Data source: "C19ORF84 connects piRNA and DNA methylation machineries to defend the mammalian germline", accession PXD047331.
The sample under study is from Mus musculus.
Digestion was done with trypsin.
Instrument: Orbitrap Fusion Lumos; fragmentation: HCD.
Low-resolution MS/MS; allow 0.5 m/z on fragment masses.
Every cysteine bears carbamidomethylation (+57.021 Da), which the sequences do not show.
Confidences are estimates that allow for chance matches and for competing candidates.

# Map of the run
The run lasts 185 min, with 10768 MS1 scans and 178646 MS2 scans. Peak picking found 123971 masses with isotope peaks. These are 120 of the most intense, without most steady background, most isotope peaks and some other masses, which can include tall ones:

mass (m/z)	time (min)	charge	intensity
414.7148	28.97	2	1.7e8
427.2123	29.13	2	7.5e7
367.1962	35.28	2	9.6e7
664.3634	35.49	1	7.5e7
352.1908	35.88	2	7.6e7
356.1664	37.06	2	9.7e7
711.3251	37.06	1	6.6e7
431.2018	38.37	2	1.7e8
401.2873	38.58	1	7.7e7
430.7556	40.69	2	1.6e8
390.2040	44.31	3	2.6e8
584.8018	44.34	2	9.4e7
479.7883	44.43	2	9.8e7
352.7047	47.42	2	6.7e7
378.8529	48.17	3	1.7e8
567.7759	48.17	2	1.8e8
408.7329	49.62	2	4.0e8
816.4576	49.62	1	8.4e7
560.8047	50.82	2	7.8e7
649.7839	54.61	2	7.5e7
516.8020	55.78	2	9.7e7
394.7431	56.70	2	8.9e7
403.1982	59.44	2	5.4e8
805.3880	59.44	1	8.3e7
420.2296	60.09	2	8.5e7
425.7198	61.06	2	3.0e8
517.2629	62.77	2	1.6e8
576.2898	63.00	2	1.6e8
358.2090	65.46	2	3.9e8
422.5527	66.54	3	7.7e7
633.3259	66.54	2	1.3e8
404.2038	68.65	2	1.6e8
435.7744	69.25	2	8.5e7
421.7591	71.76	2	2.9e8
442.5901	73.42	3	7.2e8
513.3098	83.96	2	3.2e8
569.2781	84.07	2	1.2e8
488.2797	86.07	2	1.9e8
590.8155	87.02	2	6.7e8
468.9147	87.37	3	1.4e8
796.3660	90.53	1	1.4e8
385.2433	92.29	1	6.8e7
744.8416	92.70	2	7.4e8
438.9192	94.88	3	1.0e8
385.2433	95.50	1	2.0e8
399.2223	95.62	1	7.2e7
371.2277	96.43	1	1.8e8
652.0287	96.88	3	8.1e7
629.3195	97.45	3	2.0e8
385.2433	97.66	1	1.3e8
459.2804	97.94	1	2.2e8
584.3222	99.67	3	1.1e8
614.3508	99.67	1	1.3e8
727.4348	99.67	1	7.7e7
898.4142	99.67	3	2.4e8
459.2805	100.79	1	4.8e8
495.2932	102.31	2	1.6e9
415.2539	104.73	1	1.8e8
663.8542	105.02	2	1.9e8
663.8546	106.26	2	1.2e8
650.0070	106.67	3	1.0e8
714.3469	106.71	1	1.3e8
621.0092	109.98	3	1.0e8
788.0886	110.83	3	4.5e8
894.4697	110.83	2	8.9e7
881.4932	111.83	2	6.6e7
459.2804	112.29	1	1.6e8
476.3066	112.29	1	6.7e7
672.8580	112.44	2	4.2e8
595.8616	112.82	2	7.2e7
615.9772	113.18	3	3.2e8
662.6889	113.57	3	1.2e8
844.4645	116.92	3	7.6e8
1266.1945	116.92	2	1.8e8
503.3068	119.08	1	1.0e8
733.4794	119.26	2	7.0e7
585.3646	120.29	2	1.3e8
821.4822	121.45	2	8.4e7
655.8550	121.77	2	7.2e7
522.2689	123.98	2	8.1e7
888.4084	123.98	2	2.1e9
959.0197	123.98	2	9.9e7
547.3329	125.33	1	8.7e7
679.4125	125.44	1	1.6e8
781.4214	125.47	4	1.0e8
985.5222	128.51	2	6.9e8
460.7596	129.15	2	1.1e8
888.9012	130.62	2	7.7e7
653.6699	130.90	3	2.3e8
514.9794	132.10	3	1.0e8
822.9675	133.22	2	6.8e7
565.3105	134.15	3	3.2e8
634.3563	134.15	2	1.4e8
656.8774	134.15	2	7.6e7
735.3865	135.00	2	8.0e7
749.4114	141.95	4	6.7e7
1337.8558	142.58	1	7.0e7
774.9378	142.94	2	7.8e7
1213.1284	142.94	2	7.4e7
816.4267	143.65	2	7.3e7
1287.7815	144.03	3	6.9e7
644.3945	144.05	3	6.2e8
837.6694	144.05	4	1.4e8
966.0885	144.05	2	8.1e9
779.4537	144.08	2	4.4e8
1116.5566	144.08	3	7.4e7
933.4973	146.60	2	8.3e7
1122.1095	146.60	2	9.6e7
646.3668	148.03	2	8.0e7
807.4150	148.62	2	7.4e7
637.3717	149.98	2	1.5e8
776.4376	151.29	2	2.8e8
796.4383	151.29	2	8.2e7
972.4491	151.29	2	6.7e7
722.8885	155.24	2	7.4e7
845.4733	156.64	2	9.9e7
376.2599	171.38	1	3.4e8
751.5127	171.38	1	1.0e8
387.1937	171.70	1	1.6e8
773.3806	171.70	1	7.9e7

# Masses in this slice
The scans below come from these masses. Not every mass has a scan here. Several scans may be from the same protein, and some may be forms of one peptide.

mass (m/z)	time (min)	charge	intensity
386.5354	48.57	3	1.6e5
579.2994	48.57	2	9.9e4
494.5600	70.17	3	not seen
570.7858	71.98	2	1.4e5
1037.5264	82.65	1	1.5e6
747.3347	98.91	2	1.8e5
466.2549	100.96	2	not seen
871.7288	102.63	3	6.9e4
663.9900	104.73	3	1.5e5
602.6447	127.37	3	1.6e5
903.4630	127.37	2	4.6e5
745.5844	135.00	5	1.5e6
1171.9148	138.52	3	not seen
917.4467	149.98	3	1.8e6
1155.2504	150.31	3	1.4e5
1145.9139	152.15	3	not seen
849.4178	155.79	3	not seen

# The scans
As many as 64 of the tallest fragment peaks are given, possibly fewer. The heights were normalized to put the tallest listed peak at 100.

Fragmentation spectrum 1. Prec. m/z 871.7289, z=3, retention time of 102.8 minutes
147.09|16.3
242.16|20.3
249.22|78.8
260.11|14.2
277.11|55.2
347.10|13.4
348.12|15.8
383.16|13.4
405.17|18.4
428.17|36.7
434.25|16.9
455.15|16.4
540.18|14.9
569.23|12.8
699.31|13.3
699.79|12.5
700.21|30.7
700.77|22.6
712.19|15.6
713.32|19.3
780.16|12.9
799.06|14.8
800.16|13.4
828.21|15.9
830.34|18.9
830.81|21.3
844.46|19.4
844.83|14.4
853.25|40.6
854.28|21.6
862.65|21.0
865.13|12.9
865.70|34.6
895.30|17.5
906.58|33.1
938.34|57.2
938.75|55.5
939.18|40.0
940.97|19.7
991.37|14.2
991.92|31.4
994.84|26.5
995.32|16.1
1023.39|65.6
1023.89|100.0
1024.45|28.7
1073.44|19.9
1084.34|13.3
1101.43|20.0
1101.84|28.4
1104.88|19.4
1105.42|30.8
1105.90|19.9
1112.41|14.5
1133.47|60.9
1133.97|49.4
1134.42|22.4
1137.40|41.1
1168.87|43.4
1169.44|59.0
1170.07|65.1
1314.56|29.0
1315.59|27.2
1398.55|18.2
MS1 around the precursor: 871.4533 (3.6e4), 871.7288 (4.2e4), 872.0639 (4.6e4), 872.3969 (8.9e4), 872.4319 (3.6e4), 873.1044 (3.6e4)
Suggested sequence: LYAGYGLSESTGPHFM[Oxidation]SSPYNYR (high)
Protein: Long-chain-fatty-acid--CoA ligase ACSBG1 (Acsbg1, Q99PU5)
Fragment annotation: y18++ 1023.89; a2+ 249.22; y20++ 1133.47; y21++ 1169.44; y16++ 938.34; b2+ 277.11; precursor-H2O+++ 865.70; y19++ 1105.42; y17++ 994.84; y14++ 830.81; b4+ 405.17; y15++ 895.30; y3-H2O+ 434.25; b3+ 348.12; y5+ 712.19

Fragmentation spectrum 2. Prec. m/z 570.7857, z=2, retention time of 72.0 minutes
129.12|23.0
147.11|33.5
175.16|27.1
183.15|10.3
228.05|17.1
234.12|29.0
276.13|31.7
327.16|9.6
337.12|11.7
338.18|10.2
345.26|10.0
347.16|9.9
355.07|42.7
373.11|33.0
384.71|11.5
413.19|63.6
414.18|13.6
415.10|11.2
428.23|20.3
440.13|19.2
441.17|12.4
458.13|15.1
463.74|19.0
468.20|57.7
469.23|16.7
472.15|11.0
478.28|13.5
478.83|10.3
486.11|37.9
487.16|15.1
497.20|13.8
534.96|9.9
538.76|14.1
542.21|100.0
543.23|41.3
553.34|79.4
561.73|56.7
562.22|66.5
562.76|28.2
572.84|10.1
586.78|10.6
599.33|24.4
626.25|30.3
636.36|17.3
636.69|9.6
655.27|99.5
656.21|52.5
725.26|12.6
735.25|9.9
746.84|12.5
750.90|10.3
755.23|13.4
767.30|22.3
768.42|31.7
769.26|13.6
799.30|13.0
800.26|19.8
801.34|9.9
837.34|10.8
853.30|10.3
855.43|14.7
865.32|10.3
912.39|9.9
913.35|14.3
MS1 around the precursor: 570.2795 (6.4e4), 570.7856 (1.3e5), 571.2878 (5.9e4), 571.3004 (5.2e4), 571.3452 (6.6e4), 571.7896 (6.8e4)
Suggested sequence: [Gln->pyro-Glu]-QSSSLLEHTR (very high)
Protein: Zinc finger protein 275 (Zfp275, G3X904)
Fragment annotation: y4+ 542.21; y5+ 655.27; precursor-H2O++ 562.22; y3+ 413.19; b5-H2O+ 468.20; y5+ 13C 656.21; b4-H2O+ 355.07; y4+ 13C 543.23; b5+ 486.11; b4+ 373.11; y2+ 276.13; y6+ 768.42; y1+ 175.16; b6+ 599.33; y7++ 428.23; b5-H2O+ 13C 469.23; b5+ 13C 487.16; y7+ 855.43; y3+ 13C 414.18; y6+ 13C 769.26; y6++ 384.71; a8+ or y7-H2O+ 837.34; b8+ 865.32

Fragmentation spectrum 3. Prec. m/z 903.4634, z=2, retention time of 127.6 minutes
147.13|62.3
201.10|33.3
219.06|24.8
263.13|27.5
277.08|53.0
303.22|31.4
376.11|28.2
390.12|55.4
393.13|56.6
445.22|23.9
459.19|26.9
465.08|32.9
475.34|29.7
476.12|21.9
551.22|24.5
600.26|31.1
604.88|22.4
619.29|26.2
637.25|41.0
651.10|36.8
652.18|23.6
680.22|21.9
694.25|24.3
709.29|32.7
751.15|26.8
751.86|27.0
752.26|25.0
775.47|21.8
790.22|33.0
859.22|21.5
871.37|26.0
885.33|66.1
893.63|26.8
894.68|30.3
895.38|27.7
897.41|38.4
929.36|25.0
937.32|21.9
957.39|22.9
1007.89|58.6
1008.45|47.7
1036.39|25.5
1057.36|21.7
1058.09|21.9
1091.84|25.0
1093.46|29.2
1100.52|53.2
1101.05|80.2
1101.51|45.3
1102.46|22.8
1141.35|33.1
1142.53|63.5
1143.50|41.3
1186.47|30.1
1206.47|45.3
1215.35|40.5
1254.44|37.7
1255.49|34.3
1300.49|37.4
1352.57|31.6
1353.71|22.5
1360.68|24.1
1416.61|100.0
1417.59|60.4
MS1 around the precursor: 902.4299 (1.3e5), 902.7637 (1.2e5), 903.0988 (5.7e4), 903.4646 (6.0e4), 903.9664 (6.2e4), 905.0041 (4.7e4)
Suggested sequence: M[Oxidation]ELPIISSAM[Oxidation]LIGDQR (high)
Protein: Long-chain-fatty-acid--CoA ligase ACSBG1 (Acsbg1, Q99PU5)
Fragment annotation: y13+ 1416.61; y13+ 13C 1417.59; b3+ 390.12; b2+ 277.08; y11+ 1206.47; y13++ 709.29; y2+ 303.22; b5+ 600.26; precursor-H2O++ 894.68; y4+ 475.34; y10+ 1093.46; a4+ 459.19; a13+ 1360.68

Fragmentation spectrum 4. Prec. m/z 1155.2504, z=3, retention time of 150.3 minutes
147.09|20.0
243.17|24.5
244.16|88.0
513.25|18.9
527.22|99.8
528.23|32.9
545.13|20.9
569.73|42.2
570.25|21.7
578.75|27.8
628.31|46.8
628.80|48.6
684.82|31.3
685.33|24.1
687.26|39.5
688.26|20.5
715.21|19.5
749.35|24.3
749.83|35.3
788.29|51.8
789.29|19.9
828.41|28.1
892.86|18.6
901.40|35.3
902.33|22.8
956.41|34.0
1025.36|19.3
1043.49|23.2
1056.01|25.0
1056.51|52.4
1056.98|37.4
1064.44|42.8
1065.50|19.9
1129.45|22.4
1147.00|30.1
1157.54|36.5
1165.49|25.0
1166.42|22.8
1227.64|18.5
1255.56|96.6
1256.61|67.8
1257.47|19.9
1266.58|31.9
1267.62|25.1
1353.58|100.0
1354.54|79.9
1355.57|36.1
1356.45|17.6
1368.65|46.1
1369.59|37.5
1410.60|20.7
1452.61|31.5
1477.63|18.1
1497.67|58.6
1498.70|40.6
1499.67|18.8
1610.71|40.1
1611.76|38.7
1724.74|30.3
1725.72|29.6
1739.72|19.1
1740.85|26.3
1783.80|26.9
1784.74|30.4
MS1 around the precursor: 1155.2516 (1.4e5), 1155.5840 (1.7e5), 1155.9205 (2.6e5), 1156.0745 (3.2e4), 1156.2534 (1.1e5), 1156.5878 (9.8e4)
Suggested sequence: RITDNDIQSLVLEIEGTNVSTTYITCPADPK (very high)
Protein: Cilia- and flagella-associated protein 20 (Cfap20, Q8BTU1)
Fragment annotation: y12+ 1353.58; y5+ 527.22; b11+ 1255.56; y2+ 244.16; y12+ 13C 1354.54; b11+ 13C 1256.61; b13+ 1497.67; b19++ 1056.51; y7+ 788.29; b11++ 628.80; b12+ 1368.65; y9+ 1064.44; b13+ 13C 1498.70; b29++ 1610.71; y6+ 687.26; b12+ 13C 1369.59; y8+ 901.40; b13++ 749.83; b8+ 956.41; y5+ 13C 528.23; y11+ 1266.58; y13+ 1452.61; b12++ 684.82; y16+ 1724.74; y16+ 13C 1725.72; b7+ 828.41; b10++ 578.75; y11+ 13C 1267.62; y10+ 1165.49; b9+ 1043.49; y10+ 13C 1166.42; y8+ 13C 902.33; y6+ 13C 688.26; y1+ 147.09; y7+ 13C 789.29; y9+ 13C 1065.50; b6+ 715.21; b9-H2O+ 1025.36; b15+ 1739.72; a11+ 1227.64

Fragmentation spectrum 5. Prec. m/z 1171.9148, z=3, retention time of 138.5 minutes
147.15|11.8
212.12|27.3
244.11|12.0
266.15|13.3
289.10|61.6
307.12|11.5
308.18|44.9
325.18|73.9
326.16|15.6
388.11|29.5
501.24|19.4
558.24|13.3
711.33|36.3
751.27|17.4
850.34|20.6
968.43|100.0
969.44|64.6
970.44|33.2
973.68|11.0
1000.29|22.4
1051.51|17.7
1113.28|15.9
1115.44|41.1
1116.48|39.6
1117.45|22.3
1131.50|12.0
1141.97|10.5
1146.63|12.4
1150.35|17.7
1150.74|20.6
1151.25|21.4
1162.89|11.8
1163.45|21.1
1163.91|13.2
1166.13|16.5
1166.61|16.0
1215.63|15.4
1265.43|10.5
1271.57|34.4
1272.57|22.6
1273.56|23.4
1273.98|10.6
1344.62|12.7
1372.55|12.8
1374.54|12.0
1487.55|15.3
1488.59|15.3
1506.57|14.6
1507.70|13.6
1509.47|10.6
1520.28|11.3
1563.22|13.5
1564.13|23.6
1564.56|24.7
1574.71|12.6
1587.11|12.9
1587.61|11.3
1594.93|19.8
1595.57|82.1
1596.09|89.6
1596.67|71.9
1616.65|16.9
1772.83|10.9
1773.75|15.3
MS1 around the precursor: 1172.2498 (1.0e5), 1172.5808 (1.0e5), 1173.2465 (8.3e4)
Suggested sequence: NPLPEAEVGKLEESTFGVEDTGVM[Oxidation]PCPLLVGGR (very high)
Protein: Splicing factor, suppressor of white-apricot homolog (Sfswap, Q3USH5)
Fragment annotation: y9+ 968.43; y30++ 1595.57; b3+ 325.18; y9+ 13C 969.44; y3+ 289.10; y6++ or b3-NH3+ 308.18; y10+ 1115.44; y7+ 711.33; y12+ 1271.57; y4+ 388.11; b2+ 212.12; b29++ 1564.13; b24++ 1273.56; y12+ 13C 1272.57; b8+ 850.34; b22++ 1150.74; y5+ 501.24; b7+ 751.27; y15+ 1616.65; precursor-H2O+++ 1166.13; y14+ 1487.55; y14+ 13C 1488.59; y10++ 558.24; y13+ 1372.55; b11-NH3+ 1131.50; b3-H2O+ 307.12; y17+ 1772.83; b22-NH3++ or b22-H2O++ 1141.97

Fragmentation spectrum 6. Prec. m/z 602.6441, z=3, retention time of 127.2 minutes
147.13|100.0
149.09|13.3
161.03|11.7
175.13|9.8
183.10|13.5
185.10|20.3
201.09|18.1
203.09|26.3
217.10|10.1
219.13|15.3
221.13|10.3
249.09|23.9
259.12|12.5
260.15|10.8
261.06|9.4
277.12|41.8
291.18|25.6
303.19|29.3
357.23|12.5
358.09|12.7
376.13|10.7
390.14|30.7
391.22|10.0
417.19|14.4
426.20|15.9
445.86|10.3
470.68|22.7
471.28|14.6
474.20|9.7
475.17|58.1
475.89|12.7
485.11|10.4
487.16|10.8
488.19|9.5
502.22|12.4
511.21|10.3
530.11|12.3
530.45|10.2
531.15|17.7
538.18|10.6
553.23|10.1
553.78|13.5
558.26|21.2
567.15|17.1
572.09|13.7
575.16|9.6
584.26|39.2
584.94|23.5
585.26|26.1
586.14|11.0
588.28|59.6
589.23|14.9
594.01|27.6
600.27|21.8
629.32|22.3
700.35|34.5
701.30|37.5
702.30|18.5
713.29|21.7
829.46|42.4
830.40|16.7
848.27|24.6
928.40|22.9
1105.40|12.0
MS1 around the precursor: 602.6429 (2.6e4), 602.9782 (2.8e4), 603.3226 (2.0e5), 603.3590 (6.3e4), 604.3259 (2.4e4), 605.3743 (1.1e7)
The same neutral mass as scan 3, at another charge and at about the same time. The peaks in common include that scan's b2+, b3+, b5+, y2+ and y4+.
Suggested sequence: M[Oxidation]ELPIISSAM[Oxidation]LIGDQR (very high)
Protein: Long-chain-fatty-acid--CoA ligase ACSBG1 (Acsbg1, Q99PU5)
Fragment annotation: y5+ 588.28; y4+ 475.17; b2+ 277.12; y6+ 701.30; b3+ 390.14; y2+ 303.19; y7+ 848.27; a2+ 249.09; b9-H2O++ 470.68; b5+ 600.27; b6+ 713.29; y6+ 13C 702.30; y5+ 13C 589.23; b10+ 1105.40; b4+ 487.16; b10++ 553.23; b3+ 13C 391.22; y1+ 175.13

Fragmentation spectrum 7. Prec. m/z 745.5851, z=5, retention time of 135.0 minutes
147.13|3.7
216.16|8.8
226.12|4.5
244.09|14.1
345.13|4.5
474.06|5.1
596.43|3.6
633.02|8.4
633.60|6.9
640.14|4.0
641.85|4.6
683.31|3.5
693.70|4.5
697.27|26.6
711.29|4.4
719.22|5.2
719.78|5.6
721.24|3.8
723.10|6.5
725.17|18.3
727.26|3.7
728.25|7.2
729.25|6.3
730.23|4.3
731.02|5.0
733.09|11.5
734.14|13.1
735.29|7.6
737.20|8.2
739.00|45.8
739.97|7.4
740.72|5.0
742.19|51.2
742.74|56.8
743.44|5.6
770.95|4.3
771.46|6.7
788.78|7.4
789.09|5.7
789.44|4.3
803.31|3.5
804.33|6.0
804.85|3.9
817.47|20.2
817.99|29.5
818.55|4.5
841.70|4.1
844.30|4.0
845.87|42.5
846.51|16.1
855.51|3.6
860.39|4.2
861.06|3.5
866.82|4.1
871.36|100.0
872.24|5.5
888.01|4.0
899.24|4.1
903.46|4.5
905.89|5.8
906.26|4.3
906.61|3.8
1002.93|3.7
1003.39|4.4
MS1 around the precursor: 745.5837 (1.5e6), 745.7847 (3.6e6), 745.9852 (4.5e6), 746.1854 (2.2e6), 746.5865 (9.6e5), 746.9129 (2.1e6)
Suggested sequence: NETLDATHLAEFHQIEGVIADHGLTLGHLM[Oxidation]GVLR (high)
Protein: Phenylalanine--tRNA ligase alpha subunit (Farsa, Q8C0C7)
Fragment annotation: b24+++ 871.36; precursor-H2O^5 742.19; b2+ 244.09; a2+ 216.16; b2-H2O+ 226.12; b3+ 345.13

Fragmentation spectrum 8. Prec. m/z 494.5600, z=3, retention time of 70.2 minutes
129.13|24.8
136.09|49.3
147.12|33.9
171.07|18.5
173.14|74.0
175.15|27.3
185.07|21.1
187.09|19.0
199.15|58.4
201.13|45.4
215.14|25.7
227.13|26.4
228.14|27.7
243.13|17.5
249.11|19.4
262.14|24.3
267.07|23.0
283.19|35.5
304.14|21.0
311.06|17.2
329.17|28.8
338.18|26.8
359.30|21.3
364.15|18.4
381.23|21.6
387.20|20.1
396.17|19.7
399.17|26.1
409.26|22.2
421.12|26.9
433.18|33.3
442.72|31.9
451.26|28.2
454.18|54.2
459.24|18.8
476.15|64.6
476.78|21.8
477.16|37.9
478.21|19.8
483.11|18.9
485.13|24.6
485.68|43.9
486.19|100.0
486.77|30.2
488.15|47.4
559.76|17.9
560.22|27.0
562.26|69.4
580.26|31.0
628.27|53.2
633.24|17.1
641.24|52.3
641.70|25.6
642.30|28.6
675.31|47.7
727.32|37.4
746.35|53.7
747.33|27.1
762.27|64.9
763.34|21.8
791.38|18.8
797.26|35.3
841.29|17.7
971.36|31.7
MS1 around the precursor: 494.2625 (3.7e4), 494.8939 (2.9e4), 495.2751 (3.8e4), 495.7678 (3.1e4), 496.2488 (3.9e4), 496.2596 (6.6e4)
Suggested sequence: SIYFSSPEDHSGR (very high)
Protein: DNA-3-methyladenine glycosylase (Mpg, Q04841)
Fragment annotation: y9++ 486.19; a2+ 173.14; y11++ 641.24; imm(Y) 136.09; b2+ 201.13; y7+ 797.26; y8++ 442.72; y9+ 971.36; b5-H2O+ 580.26; y1+ 175.15; y10++ 560.22; y7++ 399.17; y2-NH3+ 215.14; b3+ 364.15

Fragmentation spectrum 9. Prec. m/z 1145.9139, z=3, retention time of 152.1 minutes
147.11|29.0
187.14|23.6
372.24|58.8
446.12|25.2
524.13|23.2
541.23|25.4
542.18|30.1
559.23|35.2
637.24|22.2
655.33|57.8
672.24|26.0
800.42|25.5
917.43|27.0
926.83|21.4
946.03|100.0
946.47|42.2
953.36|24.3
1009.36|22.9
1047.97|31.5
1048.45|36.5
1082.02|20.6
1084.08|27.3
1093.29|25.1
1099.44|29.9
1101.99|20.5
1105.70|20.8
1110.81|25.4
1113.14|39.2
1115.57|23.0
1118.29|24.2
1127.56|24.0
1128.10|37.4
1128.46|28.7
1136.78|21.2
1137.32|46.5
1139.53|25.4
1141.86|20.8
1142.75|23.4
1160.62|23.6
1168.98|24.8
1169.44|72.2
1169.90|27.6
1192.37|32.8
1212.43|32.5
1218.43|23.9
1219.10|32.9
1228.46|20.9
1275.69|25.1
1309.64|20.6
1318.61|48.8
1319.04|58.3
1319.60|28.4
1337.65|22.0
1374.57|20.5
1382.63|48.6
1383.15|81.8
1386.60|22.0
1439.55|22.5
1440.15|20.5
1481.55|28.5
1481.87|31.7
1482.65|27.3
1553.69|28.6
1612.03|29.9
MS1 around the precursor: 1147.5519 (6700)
Suggested sequence: ITDNDIQSLVLEIEGTNVSTTYITCPADPKK (high)
Protein: Cilia- and flagella-associated protein 20 (Cfap20, Q8BTU1)
Fragment annotation: y25++ 1383.15; y21++ 1169.44; y3+ 372.24; y24++ 1319.04; y6+ 655.33; y19++ 1048.45; b5+ 559.23; y22++ 1219.10; y10+ 1192.37; b11+ 1212.43; y13+ 1481.87; b5-NH3+ 542.18; b10+ 1099.44; y1+ 147.11; y28++ 1553.69; b6+ 672.24; b7+ 800.42; b5-H2O+ or y5-NH3+ 541.23; a2+ 187.14; y17++ 926.83; y24-H2O++ 1309.64; b26++ 1440.15

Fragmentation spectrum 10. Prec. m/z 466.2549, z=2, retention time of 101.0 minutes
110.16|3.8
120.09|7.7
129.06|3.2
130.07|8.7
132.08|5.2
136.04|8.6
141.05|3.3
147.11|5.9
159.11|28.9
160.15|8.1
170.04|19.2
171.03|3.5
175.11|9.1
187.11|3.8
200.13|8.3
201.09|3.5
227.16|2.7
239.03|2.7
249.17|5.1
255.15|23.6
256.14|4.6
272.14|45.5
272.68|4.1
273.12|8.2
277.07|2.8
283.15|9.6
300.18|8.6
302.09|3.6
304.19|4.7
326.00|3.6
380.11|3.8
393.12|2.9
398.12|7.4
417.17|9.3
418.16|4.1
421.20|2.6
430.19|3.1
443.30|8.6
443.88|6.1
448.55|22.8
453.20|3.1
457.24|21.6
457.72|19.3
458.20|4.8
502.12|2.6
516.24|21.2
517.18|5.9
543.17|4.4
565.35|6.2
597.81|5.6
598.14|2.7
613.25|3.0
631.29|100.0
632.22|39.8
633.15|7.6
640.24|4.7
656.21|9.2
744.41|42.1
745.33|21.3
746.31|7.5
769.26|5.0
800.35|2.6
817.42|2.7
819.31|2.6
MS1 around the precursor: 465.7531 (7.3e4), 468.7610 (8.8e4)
Suggested sequence: unknown

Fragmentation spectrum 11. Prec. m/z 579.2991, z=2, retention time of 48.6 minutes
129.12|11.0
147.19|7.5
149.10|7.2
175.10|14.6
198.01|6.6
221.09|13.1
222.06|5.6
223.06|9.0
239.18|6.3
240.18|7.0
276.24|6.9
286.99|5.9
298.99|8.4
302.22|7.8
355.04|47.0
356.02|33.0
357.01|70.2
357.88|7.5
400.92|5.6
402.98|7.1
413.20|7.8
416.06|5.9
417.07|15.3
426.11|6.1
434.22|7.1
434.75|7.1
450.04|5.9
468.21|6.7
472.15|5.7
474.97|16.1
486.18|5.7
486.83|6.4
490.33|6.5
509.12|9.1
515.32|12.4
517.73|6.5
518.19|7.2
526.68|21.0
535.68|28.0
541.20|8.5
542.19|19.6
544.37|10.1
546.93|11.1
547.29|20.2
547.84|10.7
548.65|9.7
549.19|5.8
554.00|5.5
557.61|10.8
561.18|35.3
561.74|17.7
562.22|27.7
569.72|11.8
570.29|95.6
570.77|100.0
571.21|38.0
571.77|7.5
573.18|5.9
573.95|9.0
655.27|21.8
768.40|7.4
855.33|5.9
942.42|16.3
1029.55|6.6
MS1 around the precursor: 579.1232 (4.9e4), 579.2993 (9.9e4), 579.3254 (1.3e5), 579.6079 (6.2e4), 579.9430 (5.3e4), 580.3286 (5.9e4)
Against scan 2, this peptide measures about 17.03 Da heavier. The peaks in common include scan 2's y1+, y2+, y3+, y4+, y5+, y6+ and y7+.
Suggested sequence: QSSSLLEHTR (very high)
Protein: Zinc finger protein 275 (Zfp275, G3X904)
Fragment annotation: precursor-H2O++ 570.29; y5+ 655.27; y4+ 542.19; y8+ 942.42; y1+ 175.10; y9++ 515.32; y3+ 413.20; y6+ 768.40; y2+ 276.24; y9+ 1029.55; b2-H2O+ 198.01; y7+ 855.33; b5-NH3+ 486.18

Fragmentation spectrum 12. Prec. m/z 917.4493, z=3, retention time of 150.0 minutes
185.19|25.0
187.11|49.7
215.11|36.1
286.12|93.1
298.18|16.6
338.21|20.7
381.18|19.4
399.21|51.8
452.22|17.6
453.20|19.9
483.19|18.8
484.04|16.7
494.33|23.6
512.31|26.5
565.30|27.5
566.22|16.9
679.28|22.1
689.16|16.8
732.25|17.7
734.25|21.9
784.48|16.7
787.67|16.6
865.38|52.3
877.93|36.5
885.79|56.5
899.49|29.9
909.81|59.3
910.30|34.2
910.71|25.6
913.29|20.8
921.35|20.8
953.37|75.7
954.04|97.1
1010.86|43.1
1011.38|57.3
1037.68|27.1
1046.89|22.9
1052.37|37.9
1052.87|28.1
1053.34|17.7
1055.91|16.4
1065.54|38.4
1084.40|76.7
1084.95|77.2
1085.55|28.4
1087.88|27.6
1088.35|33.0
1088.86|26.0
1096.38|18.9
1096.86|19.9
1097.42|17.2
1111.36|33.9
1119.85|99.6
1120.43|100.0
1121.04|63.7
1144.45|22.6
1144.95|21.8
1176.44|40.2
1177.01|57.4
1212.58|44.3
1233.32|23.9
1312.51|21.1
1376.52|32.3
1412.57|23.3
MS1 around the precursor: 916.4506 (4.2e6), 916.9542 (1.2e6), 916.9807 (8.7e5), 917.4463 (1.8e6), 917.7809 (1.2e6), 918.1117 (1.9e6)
Suggested sequence: TLALLAFDSPEESPFGDLLHM[Oxidation]M[Oxidation]QR (high)
Protein: Glucose-induced degradation protein 8 homolog (Gid8, Q9D7M1)
Fragment annotation: y19++ 1120.43; b3+ 286.12; y18++ 1084.95; y16++ 953.37; y15++ 909.81; y20++ 1177.01; y17++ 1011.38; b4+ 399.21; a2+ 187.11; b2+ 215.11; y11+ 1376.52; b6-H2O+ 565.30; b5+ 512.31; y21++ 1233.32; b5-H2O+ 494.33; y5+ 734.25; b4-H2O+ 381.18; y12++ 732.25

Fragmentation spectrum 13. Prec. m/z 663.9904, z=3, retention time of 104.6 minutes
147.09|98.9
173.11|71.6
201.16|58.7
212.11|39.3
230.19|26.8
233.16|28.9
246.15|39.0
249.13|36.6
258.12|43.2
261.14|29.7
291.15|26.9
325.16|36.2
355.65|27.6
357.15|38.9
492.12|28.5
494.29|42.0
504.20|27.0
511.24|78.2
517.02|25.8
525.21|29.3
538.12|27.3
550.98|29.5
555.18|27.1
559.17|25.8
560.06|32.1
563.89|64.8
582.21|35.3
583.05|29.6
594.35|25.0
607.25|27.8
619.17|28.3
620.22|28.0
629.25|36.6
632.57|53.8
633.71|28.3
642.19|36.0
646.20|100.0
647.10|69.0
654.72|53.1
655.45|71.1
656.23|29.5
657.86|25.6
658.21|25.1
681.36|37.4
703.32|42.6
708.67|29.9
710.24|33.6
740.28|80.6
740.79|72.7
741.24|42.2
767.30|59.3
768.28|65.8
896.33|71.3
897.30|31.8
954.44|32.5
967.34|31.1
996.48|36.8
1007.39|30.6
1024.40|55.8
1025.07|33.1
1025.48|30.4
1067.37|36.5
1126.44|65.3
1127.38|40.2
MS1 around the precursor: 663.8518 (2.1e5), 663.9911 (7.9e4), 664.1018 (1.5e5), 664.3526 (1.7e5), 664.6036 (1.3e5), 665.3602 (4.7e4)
Suggested sequence: VSPNLPCVVQEGAM[Oxidation]VM[Oxidation]AR (high)
Protein: Pyrroline-5-carboxylate reductase 3 (Pycr3, Q9DCC4)
Fragment annotation: y13++ 740.28; b5+ 511.24; y8+ 896.33; b7+ 768.28; y7+ 767.30; y9+ 1024.40; y2+ 246.15; y6+ 710.24; y8+ 13C 897.30; y4+ 492.12; y6++ 355.65; y9-NH3++ or y9-H2O++ 504.20; precursor-H2O+++ 657.86

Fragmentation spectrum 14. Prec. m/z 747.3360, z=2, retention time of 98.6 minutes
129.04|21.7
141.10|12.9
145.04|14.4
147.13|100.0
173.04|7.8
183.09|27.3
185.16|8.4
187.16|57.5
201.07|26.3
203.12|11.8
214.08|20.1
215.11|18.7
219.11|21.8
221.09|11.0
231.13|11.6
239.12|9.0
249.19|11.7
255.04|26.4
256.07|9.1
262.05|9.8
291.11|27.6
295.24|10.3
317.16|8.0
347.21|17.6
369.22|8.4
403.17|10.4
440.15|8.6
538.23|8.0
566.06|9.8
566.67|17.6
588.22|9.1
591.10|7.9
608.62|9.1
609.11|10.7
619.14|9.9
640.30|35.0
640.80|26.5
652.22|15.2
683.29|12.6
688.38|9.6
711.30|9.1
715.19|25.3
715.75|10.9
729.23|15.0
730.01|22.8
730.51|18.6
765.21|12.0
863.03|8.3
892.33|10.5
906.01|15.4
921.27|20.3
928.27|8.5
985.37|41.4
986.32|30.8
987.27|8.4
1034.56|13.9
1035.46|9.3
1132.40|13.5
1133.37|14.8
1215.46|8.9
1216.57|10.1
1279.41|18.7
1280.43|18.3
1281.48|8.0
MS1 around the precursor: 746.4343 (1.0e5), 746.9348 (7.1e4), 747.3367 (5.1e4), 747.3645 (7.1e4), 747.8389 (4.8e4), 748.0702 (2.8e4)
Suggested sequence: TIFM[Oxidation]GYLNM[Oxidation]EDK (very high)
Protein: Long-chain-fatty-acid--CoA ligase ACSBG1 (Acsbg1, Q99PU5)
Fragment annotation: y1+ 147.13; a2+ 187.16; y8+ 985.37; y10++ 640.30; y8+ 13C 986.32; y1-H2O+ 129.04; y10+ 1279.41; y10+ 13C 1280.43; y9++ 566.67; y5+ 652.22; b6+ 729.23; y9+ 1132.40; y6+ 765.21; b5+ 566.06; y2+ 262.05; b6-H2O+ 711.30; b10-NH3+ 1215.46; y7+ 928.27; y4+ 538.23

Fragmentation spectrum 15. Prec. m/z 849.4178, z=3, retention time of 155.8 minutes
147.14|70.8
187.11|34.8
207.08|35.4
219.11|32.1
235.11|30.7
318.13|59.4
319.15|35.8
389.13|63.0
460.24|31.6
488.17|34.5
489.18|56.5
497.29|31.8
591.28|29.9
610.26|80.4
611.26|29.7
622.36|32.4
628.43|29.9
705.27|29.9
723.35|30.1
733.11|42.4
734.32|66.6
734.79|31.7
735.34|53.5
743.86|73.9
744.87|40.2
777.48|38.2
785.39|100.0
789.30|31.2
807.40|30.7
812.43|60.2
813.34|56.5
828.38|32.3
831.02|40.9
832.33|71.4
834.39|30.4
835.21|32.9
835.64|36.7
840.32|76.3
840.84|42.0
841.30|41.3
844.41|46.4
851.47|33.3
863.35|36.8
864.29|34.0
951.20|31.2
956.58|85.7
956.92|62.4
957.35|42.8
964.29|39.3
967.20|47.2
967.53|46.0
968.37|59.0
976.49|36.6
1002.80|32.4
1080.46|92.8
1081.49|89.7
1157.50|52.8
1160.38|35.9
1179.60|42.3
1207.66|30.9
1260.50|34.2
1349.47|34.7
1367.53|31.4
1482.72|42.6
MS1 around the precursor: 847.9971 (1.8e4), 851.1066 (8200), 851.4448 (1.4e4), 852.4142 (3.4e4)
Suggested sequence: AM[Oxidation]VAVFVDNTSSEVLDELYQATK (very high)
Protein: Tumor necrosis factor alpha-induced protein 8-like protein 1 (Tnfaip8l1, Q8K288)
Fragment annotation: y9+ 1080.46; y17++ 956.58; y5+ 610.26; y1+ 147.14; b7+ 734.32; b4+ 389.13; b3+ 318.13; y8+ 967.53; y13+ 1482.72; y10+ 1179.60; y3+ 319.15; b5+ 488.17; b2+ 219.11; b13+ 1367.53; y6+ 723.35; y6-H2O+ 705.27; y5+ 13C 611.26

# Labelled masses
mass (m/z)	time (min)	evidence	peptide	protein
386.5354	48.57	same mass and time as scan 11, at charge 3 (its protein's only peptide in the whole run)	QSSSLLEHTR	Zfp275 (rests on one peptide)
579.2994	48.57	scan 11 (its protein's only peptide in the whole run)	QSSSLLEHTR	Zfp275 (rests on one peptide)
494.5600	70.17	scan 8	SIYFSSPEDHSGR	Mpg
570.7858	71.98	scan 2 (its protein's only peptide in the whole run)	[Gln->pyro-Glu]-QSSSLLEHTR	Zfp275 (rests on one peptide)
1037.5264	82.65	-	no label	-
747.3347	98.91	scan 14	TIFM[Oxidation]GYLNM[Oxidation]EDK	Acsbg1
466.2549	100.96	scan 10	no label	-
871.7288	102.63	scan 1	LYAGYGLSESTGPHFM[Oxidation]SSPYNYR	Acsbg1
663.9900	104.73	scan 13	VSPNLPCVVQEGAM[Oxidation]VM[Oxidation]AR	Pycr3
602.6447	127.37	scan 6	M[Oxidation]ELPIISSAM[Oxidation]LIGDQR	Acsbg1
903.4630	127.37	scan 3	M[Oxidation]ELPIISSAM[Oxidation]LIGDQR	Acsbg1
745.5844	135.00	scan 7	NETLDATHLAEFHQIEGVIADHGLTLGHLM[Oxidation]GVLR	Farsa
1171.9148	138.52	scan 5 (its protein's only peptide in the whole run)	NPLPEAEVGKLEESTFGVEDTGVM[Oxidation]PCPLLVGGR	Sfswap (rests on one peptide)
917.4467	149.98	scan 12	TLALLAFDSPEESPFGDLLHM[Oxidation]M[Oxidation]QR	Gid8
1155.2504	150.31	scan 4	RITDNDIQSLVLEIEGTNVSTTYITCPADPK	Cfap20
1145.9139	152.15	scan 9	ITDNDIQSLVLEIEGTNVSTTYITCPADPKK	Cfap20
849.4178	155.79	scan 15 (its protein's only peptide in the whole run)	AM[Oxidation]VAVFVDNTSSEVLDELYQATK	Tnfaip8l1 (rests on one peptide)

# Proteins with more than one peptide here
- Scans 1, 3, 6 and 14: 3 peptides of Long-chain-fatty-acid--CoA ligase ACSBG1 (Acsbg1, Q99PU5). These scans cover residues 467-489, 521-532 and 586-601 of its 721 residues.
- Scans 4 and 9: 2 peptides of Cilia- and flagella-associated protein 20 (Cfap20, Q8BTU1). These scans cover residues 36-67 of its 193 residues.